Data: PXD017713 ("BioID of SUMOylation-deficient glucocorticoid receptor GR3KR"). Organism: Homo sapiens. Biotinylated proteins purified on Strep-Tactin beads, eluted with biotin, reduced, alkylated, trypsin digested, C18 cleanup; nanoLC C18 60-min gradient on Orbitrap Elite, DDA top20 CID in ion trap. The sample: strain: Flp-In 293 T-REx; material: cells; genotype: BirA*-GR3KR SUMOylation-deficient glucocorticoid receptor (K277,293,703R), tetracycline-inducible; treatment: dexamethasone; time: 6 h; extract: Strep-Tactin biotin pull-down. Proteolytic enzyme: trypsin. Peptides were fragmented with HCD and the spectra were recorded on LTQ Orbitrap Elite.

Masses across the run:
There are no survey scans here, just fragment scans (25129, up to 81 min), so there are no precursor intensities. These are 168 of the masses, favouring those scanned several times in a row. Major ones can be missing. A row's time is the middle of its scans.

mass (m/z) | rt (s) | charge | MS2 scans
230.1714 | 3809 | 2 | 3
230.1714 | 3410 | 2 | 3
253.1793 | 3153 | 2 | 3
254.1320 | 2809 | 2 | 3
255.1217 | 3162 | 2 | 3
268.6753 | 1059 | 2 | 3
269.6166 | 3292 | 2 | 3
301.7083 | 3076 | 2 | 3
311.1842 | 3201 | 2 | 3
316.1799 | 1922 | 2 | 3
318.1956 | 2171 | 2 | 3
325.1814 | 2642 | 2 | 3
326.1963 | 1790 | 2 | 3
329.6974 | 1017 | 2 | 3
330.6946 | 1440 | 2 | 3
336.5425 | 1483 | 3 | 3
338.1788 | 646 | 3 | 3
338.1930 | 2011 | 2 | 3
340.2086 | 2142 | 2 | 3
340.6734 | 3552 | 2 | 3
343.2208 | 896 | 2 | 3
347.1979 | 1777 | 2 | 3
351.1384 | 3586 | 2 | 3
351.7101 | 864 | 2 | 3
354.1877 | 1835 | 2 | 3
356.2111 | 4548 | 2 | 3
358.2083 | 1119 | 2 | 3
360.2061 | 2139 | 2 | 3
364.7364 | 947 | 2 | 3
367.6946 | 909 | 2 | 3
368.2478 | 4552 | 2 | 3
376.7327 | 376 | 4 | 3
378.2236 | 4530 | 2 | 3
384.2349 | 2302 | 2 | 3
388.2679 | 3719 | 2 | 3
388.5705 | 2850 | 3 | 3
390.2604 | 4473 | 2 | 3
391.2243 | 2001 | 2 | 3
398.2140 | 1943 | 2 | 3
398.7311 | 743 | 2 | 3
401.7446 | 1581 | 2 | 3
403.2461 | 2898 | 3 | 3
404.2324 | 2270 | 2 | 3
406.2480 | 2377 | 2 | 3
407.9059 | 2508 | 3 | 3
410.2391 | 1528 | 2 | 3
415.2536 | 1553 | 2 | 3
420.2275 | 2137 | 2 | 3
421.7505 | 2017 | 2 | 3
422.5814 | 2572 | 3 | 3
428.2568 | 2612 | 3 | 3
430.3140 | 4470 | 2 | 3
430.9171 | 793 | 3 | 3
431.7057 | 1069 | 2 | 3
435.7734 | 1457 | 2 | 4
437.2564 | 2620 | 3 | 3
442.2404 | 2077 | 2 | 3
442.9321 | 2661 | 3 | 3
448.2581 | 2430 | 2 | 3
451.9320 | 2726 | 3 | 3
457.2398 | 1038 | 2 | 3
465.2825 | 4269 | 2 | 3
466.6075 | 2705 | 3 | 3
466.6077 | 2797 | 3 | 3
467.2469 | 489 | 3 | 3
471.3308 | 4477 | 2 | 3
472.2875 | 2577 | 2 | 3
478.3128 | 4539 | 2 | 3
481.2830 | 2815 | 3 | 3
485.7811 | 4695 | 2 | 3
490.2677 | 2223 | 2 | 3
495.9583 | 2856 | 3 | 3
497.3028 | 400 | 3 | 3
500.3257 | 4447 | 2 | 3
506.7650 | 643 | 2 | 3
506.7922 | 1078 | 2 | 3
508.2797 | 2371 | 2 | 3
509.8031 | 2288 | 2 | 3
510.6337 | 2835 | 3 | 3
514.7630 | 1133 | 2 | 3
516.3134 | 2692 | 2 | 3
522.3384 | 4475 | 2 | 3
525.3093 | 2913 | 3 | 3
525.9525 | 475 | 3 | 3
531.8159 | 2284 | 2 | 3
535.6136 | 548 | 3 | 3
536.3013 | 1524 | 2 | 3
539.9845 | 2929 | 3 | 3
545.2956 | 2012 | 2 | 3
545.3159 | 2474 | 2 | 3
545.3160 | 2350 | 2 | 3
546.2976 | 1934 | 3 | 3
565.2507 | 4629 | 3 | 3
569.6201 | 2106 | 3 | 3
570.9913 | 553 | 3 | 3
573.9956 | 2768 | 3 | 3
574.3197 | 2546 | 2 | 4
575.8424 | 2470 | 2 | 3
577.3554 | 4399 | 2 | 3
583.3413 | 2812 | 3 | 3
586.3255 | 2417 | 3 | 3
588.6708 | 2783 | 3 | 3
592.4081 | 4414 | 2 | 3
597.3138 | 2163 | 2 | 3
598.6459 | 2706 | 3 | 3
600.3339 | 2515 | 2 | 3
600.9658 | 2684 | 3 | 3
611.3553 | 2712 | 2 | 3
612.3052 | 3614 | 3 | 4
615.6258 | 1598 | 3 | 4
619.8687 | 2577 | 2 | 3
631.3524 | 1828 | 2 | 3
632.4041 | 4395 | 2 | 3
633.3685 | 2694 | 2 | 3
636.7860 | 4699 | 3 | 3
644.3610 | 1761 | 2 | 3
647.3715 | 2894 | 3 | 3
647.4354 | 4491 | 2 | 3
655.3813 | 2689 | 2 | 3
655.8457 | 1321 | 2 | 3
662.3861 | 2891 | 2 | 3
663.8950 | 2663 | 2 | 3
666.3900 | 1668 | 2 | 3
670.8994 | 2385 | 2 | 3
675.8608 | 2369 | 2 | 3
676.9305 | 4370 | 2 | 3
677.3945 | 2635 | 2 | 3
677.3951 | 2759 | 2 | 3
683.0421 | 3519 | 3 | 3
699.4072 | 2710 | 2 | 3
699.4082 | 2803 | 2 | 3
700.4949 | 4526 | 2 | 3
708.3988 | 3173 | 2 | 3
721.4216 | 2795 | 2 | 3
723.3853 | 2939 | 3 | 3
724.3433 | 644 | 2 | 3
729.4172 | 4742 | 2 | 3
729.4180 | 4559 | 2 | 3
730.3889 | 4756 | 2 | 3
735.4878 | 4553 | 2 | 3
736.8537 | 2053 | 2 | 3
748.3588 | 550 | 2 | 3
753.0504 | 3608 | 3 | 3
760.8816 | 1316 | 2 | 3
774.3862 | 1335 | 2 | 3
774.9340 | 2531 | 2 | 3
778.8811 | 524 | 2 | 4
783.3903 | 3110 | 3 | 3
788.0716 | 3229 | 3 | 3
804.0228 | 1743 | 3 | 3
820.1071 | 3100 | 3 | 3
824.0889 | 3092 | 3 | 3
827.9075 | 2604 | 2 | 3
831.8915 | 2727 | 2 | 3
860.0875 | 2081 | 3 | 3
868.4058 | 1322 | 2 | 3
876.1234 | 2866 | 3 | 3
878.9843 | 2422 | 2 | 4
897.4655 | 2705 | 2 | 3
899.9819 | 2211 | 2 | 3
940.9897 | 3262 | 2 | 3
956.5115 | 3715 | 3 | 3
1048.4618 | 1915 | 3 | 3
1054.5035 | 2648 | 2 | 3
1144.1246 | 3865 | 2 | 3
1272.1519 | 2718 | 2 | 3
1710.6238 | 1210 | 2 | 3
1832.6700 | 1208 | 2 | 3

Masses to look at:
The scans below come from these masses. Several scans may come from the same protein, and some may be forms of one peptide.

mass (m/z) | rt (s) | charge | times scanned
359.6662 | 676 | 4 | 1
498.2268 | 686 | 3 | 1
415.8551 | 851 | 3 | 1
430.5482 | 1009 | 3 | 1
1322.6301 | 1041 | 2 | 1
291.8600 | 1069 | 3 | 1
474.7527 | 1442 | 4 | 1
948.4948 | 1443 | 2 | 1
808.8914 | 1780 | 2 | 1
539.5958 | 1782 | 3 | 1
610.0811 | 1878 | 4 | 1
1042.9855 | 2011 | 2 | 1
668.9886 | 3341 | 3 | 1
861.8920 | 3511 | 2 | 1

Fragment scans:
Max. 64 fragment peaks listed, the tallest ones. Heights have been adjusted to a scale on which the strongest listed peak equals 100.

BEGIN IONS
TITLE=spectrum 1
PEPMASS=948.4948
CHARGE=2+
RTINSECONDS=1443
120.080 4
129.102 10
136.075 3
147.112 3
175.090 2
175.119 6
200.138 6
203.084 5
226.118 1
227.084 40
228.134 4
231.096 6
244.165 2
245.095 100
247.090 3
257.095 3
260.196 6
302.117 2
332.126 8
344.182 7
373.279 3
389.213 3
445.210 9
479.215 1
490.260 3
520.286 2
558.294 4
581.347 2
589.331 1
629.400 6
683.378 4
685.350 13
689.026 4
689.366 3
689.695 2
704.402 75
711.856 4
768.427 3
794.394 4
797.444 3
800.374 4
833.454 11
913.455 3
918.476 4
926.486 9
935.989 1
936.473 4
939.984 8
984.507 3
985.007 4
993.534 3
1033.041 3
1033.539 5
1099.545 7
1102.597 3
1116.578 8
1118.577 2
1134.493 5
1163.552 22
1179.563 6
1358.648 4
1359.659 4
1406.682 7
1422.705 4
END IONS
Match: TELLPSRPHAPC(cam)PPAPR
Estimated confidence: 90%
Marked peaks: 175.119 = y1 | 231.096 = b2 | 344.182 = b3 | 520.286 = y5-NH3 | 711.856 = y13-NH3(2+) | 794.394 = y7 | 797.444 = b7 | 833.454 = y15(2+) | 939.984 = prec-NH3(2+) | 1099.545 = y10 | 1102.597 = b10 | 1422.705 = y13-NH3

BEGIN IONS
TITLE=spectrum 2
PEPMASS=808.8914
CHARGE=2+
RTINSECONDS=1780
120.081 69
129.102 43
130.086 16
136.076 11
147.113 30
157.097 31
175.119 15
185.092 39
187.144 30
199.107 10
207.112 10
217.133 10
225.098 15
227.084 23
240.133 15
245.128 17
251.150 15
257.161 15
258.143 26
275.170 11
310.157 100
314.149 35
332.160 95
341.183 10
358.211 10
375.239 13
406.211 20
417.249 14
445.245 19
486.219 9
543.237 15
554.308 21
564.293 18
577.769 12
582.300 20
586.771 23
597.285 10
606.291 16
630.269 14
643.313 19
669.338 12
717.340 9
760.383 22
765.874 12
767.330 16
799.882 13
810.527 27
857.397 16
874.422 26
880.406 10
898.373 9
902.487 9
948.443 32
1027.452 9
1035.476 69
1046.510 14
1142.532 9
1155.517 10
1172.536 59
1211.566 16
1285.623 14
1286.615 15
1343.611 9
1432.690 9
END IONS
Match: SPFLHSGMK(bio)MQK
Estimated confidence: 90%
Marked peaks: 120.081 = immonium F | 129.102 = y1-H2O | 130.086 = y1-NH3 | 147.113 = y1 | 157.097 = a2 | 185.092 = b2 | 217.133 = int. PF-CO | 225.098 = int. HS | 245.128 = int. PF | 251.150 = int. LH | 257.161 = y2-H2O | 258.143 = y2-NH3 | 275.170 = y2 | 314.149 = b3-H2O | 332.160 = b3 | 358.211 = int. PFL | 406.211 = y3 | 417.249 = a4 | 445.245 = b4 | 486.219 = int. MK(bio) | 543.237 = int. GMK(bio) | 554.308 = a5 | 564.293 = b5-H2O | 577.769 = y8-H2O(2+) | 582.300 = b5 | 586.771 = y8(2+) | 597.285 = b9-H2O(2+) | 606.291 = b9(2+) | 630.269 = int. SGMK(bio) | 643.313 = y9(2+) | 669.338 = b6 | 760.383 = y4 | 799.882 = prec-H2O(2+) | 857.397 = b8 | 948.443 = y6 | 1035.476 = y7 | 1155.517 = y8-NH3 | 1172.536 = y8 | 1211.566 = b9 | 1285.623 = y9 | 1286.615 = y9 isotope | 1432.690 = y10

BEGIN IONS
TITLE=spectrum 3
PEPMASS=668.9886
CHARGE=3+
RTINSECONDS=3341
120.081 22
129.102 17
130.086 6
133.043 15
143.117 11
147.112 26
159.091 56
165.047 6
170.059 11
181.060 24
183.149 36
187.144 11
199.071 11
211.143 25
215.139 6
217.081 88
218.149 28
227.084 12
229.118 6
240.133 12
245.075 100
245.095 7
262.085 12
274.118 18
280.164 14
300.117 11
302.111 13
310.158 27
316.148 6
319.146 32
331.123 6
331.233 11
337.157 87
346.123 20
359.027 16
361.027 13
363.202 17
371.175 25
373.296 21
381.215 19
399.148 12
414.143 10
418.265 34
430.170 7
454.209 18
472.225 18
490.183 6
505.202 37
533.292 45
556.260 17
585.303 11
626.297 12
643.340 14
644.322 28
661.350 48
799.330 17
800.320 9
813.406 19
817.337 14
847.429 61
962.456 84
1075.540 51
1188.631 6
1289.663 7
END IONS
Match: DETPLC(cam)TLLDWQDSLAK
Estimated confidence: 99%
Marked peaks: 129.102 = y1-H2O | 130.086 = y1-NH3 | 133.043 = immonium C(cam) | 147.112 = y1 | 159.091 = immonium W | 183.149 = int. PL-CO | 187.144 = int. TL-CO | 211.143 = int. PL | 215.139 = int. TL | 217.081 = a2 | 218.149 = y2 | 229.118 = int. LD | 245.075 = b2 | 262.085 = int. C(cam)T | 274.118 = int. DW-CO | 302.111 = int. DW | 316.148 = int. DSL | 331.123 = int. QDS | 331.233 = y3 | 346.123 = b3 | 371.175 = int. PLC(cam) | 418.265 = y4 | 430.170 = int. DWQ | 533.292 = y5 | 556.260 = b5 | 585.303 = int. PLC(cam)TL | 643.340 = y6-H2O | 644.322 = y6-NH3 | 661.350 = y6 | 799.330 = b7-H2O | 817.337 = b7 | 847.429 = y7 | 962.456 = y8 | 1075.540 = y9 | 1188.631 = y10 | 1289.663 = y11

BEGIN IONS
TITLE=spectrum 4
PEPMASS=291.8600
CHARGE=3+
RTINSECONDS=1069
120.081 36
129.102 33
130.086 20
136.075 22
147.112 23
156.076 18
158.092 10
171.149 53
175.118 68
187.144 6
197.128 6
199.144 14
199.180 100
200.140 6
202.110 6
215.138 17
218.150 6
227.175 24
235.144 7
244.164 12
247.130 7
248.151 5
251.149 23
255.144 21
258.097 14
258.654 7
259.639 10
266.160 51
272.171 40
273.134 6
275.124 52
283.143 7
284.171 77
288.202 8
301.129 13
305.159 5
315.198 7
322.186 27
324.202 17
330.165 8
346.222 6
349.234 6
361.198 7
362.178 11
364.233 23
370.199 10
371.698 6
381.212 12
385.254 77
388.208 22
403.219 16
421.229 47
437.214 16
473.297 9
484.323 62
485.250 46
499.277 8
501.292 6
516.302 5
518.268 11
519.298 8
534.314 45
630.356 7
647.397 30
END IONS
Match: LILLHHK
Estimated confidence: 99%
Marked peaks: 129.102 = y1-H2O | 130.086 = y1-NH3 | 147.112 = y1 | 199.180 = a2 | 227.175 = b2 | 266.160 = y2-H2O | 284.171 = y2 | 324.202 = y5(2+) | 364.233 = b6(2+) | 388.208 = int. LHH | 403.219 = y3-H2O | 421.229 = y3 | 501.292 = int. LLHH | 516.302 = y4-H2O | 534.314 = y4 | 647.397 = y5

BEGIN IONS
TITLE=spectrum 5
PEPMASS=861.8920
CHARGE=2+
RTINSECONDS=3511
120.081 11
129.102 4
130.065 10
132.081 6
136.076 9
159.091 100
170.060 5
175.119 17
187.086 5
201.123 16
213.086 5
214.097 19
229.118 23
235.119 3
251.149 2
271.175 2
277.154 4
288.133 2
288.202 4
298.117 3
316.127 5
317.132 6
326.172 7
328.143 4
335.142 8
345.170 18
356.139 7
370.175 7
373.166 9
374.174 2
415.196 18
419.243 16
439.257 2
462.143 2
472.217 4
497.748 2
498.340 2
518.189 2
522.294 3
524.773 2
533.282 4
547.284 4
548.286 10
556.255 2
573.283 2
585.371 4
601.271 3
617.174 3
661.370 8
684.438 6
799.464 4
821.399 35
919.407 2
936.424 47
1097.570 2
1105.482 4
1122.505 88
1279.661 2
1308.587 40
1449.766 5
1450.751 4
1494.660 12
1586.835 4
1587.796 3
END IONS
Match: VEWWWDC(cam)LEMLR
Estimated confidence: 99%
Marked peaks: 159.091 = immonium W | 175.119 = y1 | 201.123 = a2 | 229.118 = b2 | 271.175 = y2-NH3 | 288.133 = int. EW-CO | 288.202 = y2 | 298.117 = int. EW-H2O | 316.127 = int. EW | 345.170 = int. WW-CO | 373.166 = int. WW | 374.174 = int. LEM | 415.196 = b3 | 419.243 = y3 | 462.143 = int. WDC(cam) | 518.189 = int. DC(cam)LE | 548.286 = y4 | 573.283 = a4 | 601.271 = b4 | 661.370 = y5 | 821.399 = y6 | 919.407 = y7-NH3 | 936.424 = y7 | 1105.482 = y8-NH3 | 1122.505 = y8 | 1308.587 = y9 | 1494.660 = y10

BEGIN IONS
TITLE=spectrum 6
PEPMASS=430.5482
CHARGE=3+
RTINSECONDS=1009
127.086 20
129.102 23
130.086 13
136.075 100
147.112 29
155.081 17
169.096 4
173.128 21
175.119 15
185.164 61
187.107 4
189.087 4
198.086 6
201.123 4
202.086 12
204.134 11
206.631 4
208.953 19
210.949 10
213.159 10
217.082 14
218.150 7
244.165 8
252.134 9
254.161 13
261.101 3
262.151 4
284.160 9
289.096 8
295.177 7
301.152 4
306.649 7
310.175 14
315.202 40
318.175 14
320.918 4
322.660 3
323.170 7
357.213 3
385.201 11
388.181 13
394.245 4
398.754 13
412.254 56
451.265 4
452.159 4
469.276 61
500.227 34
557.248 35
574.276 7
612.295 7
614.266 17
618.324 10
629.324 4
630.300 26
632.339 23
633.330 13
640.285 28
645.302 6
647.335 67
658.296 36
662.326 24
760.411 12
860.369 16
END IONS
Match: RPMDGTYGPPAK
Estimated confidence: 99%
Marked peaks: 127.086 = int. GP-CO | 129.102 = y1-H2O | 130.086 = y1-NH3 | 136.075 = immonium Y | 147.112 = y1 | 155.081 = int. GP | 169.096 = int. PA | 201.123 = y2-NH3 | 206.631 = y4(2+) | 218.150 = y2 | 252.134 = int. GPP | 254.161 = b2 | 315.202 = y3 | 323.170 = int. GPPA | 385.201 = b3 | 394.245 = y4-H2O | 412.254 = y4 | 469.276 = y5 | 500.227 = b4 | 557.248 = b5 | 630.300 = a6 | 632.339 = y6 | 640.285 = b6-H2O | 658.296 = b6 | 860.369 = b8-H2O

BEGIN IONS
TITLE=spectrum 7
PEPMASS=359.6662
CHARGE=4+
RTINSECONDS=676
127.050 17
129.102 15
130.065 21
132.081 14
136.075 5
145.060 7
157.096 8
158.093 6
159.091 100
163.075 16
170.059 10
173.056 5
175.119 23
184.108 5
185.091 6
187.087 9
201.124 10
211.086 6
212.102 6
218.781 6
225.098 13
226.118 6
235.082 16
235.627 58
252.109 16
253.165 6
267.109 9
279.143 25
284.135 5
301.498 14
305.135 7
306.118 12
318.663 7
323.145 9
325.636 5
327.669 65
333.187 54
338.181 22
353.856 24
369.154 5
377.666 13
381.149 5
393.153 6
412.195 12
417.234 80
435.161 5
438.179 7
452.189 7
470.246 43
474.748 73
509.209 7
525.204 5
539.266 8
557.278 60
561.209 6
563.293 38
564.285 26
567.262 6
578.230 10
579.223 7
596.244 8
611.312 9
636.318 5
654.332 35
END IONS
Match: ANHEGSWPSHGTR
Estimated confidence: 99%
Marked peaks: 127.050 = int. GS-H2O | 145.060 = int. GS | 157.096 = int. PS-CO | 158.093 = a2 | 159.091 = immonium W | 175.119 = y1 | 185.091 = int. PS | 218.781 = y6(3+) | 225.098 = int. SH | 235.627 = y4(2+) | 252.109 = int. NH | 267.109 = int. HE | 279.143 = y5(2+) | 305.135 = b3-H2O | 306.118 = b3-NH3 | 318.663 = y6-H2O(2+) | 323.145 = b3 | 327.669 = y6(2+) | 333.187 = y3 | 381.149 = int. NHE | 412.195 = y7-NH3(2+) | 435.161 = b4-NH3 | 452.189 = b4 | 470.246 = y4 | 509.209 = b5 | 539.266 = y5-H2O | 557.278 = y5 | 578.230 = b6-H2O | 596.244 = b6 | 636.318 = y6-H2O | 654.332 = y6

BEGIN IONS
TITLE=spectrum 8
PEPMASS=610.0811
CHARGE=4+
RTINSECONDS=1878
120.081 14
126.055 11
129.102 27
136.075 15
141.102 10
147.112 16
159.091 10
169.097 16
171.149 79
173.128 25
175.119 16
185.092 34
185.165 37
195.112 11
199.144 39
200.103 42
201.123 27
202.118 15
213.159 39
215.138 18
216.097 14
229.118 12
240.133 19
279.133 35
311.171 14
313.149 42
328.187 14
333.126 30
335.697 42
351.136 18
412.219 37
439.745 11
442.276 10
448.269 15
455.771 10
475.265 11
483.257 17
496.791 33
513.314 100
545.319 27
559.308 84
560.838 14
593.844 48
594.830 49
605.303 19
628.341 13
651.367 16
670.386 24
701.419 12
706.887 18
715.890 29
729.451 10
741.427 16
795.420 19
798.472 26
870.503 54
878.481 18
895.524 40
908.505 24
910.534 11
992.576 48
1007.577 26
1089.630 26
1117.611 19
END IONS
Match: (ac)-AAQVAPAAASSLGNPPPPPPSELKK
Estimated confidence: 90%
Marked peaks: 129.102 = y1-H2O | 147.112 = y1 | 185.092 = b2 | 240.133 = int. APA | 311.171 = int. APAA | 313.149 = b3 | 412.219 = b4 | 448.269 = y8(2+) | 483.257 = b5 | 496.791 = y9(2+) | 545.319 = y10(2+) | 593.844 = y11(2+) | 701.419 = y6 | 798.472 = y7 | 895.524 = y8 | 992.576 = y9 | 1089.630 = y10

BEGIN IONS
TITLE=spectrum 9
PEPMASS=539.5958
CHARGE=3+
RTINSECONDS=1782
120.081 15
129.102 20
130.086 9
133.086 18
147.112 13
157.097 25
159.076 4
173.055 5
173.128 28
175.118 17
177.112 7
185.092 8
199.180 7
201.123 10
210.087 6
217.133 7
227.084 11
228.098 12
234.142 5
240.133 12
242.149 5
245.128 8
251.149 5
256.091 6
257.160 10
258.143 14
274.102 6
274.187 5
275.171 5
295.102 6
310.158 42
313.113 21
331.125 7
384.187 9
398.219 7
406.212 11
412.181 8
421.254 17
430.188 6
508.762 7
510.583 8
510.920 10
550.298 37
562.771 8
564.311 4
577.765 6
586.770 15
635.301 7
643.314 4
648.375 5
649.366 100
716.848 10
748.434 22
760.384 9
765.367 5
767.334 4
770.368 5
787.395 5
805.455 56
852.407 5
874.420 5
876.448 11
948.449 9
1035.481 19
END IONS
The same neutral mass as scan 2, in a different charge state and at about the same time. Shared peaks include that scan's y1, y2, y3, y4, y6, y7, y8(2+) and y9(2+).
Match: SPFLHSGMK(bio)MQK
Estimated confidence: 90%
Marked peaks: 120.081 = immonium F | 129.102 = y1-H2O | 130.086 = y1-NH3 | 147.112 = y1 | 157.097 = a2 | 185.092 = b2 | 257.160 = y2-H2O | 258.143 = y2-NH3 | 275.171 = y2 | 398.219 = int. FLH | 406.212 = y3 | 510.583 = y11(3+) | 510.920 = y11(3+) isotope | 577.765 = y8-H2O(2+) | 586.770 = y8(2+) | 643.314 = y9(2+) | 716.848 = y10(2+) | 760.384 = y4 | 765.367 = y11(2+) | 948.449 = y6 | 1035.481 = y7

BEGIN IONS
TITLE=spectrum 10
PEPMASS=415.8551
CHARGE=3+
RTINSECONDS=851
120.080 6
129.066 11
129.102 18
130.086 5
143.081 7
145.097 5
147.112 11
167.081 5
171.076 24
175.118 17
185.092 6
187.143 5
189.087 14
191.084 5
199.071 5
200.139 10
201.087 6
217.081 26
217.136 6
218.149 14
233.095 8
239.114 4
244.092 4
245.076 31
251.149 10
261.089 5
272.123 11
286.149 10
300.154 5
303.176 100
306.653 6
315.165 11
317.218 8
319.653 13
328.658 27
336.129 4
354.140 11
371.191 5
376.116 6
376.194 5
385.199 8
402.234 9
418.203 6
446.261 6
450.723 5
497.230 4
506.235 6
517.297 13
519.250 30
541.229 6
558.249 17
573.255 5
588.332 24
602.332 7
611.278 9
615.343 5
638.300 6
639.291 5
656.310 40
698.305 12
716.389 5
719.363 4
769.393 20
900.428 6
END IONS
Match: TDEMLHTDQR
Estimated confidence: 99%
Marked peaks: 175.118 = y1 | 189.087 = a2 | 199.071 = b2-H2O | 217.081 = b2 | 233.095 = int. EM-CO | 239.114 = int. HT | 244.092 = int. DQ | 245.076 = int. DE | 251.149 = int. LH | 261.089 = int. EM | 286.149 = y2-NH3 | 303.176 = y2 | 319.653 = y5-H2O(2+) | 328.658 = y5(2+) | 336.129 = int. HTD-H2O | 354.140 = int. HTD | 376.116 = int. DEM | 376.194 = y6-H2O(2+) | 385.199 = y6(2+) | 418.203 = y3 | 450.723 = y7(2+) | 506.235 = y8-H2O(2+) | 519.250 = y4 | 638.300 = y5-H2O | 656.310 = y5 | 769.393 = y6 | 900.428 = y7

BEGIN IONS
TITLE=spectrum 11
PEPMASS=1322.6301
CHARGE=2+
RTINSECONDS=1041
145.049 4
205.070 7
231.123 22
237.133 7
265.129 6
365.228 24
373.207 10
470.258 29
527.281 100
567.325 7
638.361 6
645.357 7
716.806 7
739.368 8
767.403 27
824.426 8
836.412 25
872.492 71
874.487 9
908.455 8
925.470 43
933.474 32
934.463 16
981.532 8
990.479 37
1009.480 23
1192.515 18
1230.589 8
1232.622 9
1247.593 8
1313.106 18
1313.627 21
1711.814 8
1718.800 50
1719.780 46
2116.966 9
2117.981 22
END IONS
Match: KHVTTAEGTPGTTDQEGPPPDGPPEK selected as M+1
Estimated confidence: 99%
Marked peaks: 237.133 = int. HV | 365.228 = b3 | 373.207 = y3 | 470.258 = y4 | 527.281 = y5 | 567.325 = b5 | 638.361 = b6 | 739.368 = y7 | 767.403 = b7 | 824.426 = b8 | 836.412 = y8 | 908.455 = b9-NH3 | 925.470 = b9 | 933.474 = y9 | 990.479 = y10 | 1247.593 = y12 | 1313.106 = prec-H2O(2+) | 1313.627 = prec-NH3(2+) | 1718.800 = y17 | 2116.966 = b21 | 2117.981 = b21 isotope

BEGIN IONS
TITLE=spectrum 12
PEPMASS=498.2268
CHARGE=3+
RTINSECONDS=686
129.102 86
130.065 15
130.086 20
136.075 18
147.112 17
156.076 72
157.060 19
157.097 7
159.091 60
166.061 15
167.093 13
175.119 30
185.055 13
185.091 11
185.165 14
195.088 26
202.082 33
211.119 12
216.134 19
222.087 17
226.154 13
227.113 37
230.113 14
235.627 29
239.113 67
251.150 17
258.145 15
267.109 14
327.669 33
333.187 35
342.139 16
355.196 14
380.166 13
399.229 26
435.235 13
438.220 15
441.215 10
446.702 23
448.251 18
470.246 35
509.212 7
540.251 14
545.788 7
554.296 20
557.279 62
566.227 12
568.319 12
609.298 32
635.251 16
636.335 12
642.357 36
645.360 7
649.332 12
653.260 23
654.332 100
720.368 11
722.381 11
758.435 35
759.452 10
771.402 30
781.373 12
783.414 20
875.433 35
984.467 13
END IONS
Match: (cam)-ANHEGSWPSHGTR
Estimated confidence: 50%
Close rivals: ANH(cam)EGSWPSHGTR [20%]
The peaks do not settle the modification site.
Marked peaks, assuming the first: 159.091 = immonium W | 175.119 = y1 | 227.113 = y4-NH3(2+) | 235.627 = y4(2+) | 327.669 = y6(2+) | 333.187 = y3 | 380.166 = b3 | 470.246 = y4 | 509.212 = b4 | 540.251 = y5-NH3 | 557.279 = y5 | 566.227 = b5 | 635.251 = b6-H2O | 653.260 = b6 | 654.332 = y6 | 984.467 = y9

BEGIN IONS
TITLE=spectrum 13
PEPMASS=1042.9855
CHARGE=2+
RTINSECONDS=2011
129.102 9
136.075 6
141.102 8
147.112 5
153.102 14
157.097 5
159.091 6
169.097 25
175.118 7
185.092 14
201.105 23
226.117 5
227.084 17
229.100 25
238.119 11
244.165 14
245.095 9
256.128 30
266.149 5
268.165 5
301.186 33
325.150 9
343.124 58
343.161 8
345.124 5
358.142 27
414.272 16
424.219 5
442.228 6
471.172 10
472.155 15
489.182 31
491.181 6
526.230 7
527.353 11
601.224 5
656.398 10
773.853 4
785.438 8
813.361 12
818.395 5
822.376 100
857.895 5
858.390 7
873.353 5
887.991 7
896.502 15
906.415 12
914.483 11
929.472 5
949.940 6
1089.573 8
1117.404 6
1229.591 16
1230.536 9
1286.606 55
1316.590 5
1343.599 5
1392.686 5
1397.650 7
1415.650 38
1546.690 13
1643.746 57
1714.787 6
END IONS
Match: VSSPAPMEGGEEEEELLGPK
Estimated confidence: 99%
Marked peaks: 129.102 = y1-H2O | 147.112 = y1 | 157.097 = int. SP-CO | 169.097 = b2-H2O | 185.092 = int. SP | 201.105 = int. PM-CO | 229.100 = int. PM | 244.165 = y2 | 256.128 = b3-H2O | 266.149 = int. PAP | 268.165 = int. LGP | 301.186 = y3 | 343.161 = int. SSPA | 358.142 = int. PME | 414.272 = y4 | 424.219 = b5-H2O | 442.228 = b5 | 526.230 = int. PAPME | 527.353 = y5 | 601.224 = int. PMEGGE | 656.398 = y6 | 773.853 = y14(2+) | 785.438 = y7 | 813.361 = y15-H2O(2+) | 822.376 = y15(2+) | 857.895 = y16(2+) | 858.390 = y16(2+) isotope | 906.415 = y17(2+) | 914.483 = y8 | 949.940 = y18(2+) | 1229.591 = y11 | 1286.606 = y12 | 1397.650 = y13-H2O | 1415.650 = y13 | 1546.690 = y14 | 1643.746 = y15 | 1714.787 = y16

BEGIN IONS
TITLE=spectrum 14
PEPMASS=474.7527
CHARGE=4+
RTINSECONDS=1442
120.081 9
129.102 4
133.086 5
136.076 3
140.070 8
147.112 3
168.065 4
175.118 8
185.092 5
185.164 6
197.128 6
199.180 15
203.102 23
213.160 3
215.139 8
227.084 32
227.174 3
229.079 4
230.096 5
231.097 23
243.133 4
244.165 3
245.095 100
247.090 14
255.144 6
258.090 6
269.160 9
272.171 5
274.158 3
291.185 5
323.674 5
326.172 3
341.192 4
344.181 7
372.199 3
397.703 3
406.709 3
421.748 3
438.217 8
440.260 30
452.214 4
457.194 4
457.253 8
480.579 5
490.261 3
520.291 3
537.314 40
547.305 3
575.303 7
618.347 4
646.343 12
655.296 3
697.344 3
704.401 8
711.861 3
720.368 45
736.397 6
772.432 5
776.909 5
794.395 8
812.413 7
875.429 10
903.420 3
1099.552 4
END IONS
Same neutral mass as scan 1, in a different charge state and at about the same time. Recurring here: scan 1's b2, b3, y1, y7 and y10.
Match: TELLPSRPHAPC(cam)PPAPR
Estimated confidence: 99%
Marked peaks: 175.118 = y1 | 203.102 = a2 | 231.097 = b2 | 255.144 = y2-NH3 | 269.160 = y5(2+) | 272.171 = y2 | 326.172 = b3-H2O | 341.192 = int. PSR | 344.181 = b3 | 397.703 = y7(2+) | 440.260 = y4 | 480.579 = y13(3+) | 520.291 = y5-NH3 | 537.314 = y5 | 575.303 = int. PSRPH | 646.343 = int. PSRPHA | 697.344 = y6 | 711.861 = y13-NH3(2+) | 720.368 = y13(2+) | 776.909 = y14(2+) | 794.395 = y7 | 1099.552 = y10

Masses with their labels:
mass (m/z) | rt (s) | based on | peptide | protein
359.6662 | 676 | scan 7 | ANHEGSWPSHGTR | ARID1A
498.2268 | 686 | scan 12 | (cam)-ANHEGSWPSHGTR (only a guess) | ARID1A, if the peptide is right
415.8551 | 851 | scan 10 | TDEMLHTDQR | ARID1A
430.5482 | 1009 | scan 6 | RPMDGTYGPPAK | ARID1A
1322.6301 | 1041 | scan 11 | KHVTTAEGTPGTTDQEGPPPDGPPEK selected as M+1 | ARID1A
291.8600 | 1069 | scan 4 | LILLHHK | ARID1A
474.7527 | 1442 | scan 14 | TELLPSRPHAPC(cam)PPAPR | ARID1A
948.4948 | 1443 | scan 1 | TELLPSRPHAPC(cam)PPAPR | ARID1A
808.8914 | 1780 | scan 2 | SPFLHSGMK(bio)MQK | ARID1A
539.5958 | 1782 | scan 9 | SPFLHSGMK(bio)MQK | ARID1A
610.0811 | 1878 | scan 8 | (ac)-AAQVAPAAASSLGNPPPPPPSELKK | ARID1A
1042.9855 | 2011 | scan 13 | VSSPAPMEGGEEEEELLGPK | ARID1A
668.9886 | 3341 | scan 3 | DETPLC(cam)TLLDWQDSLAK | ARID1A
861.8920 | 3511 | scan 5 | VEWWWDC(cam)LEMLR | ARID1A

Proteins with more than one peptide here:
- Scans 1, 2, 3, 4, 5, 6, 7, 8, 9, 10, 11, 13 and 14: 11 peptides of AT-rich interactive domain-containing protein 1A (ARID1A, O14497). These scans cover residues 2-26, 1371-1382, 1529-1551, 1604-1615, 1753-1772, 1863-1905, 1963-1979, 2014-2020 and 2046-2057 of its 2285 residues. Scan 12 may belong here too.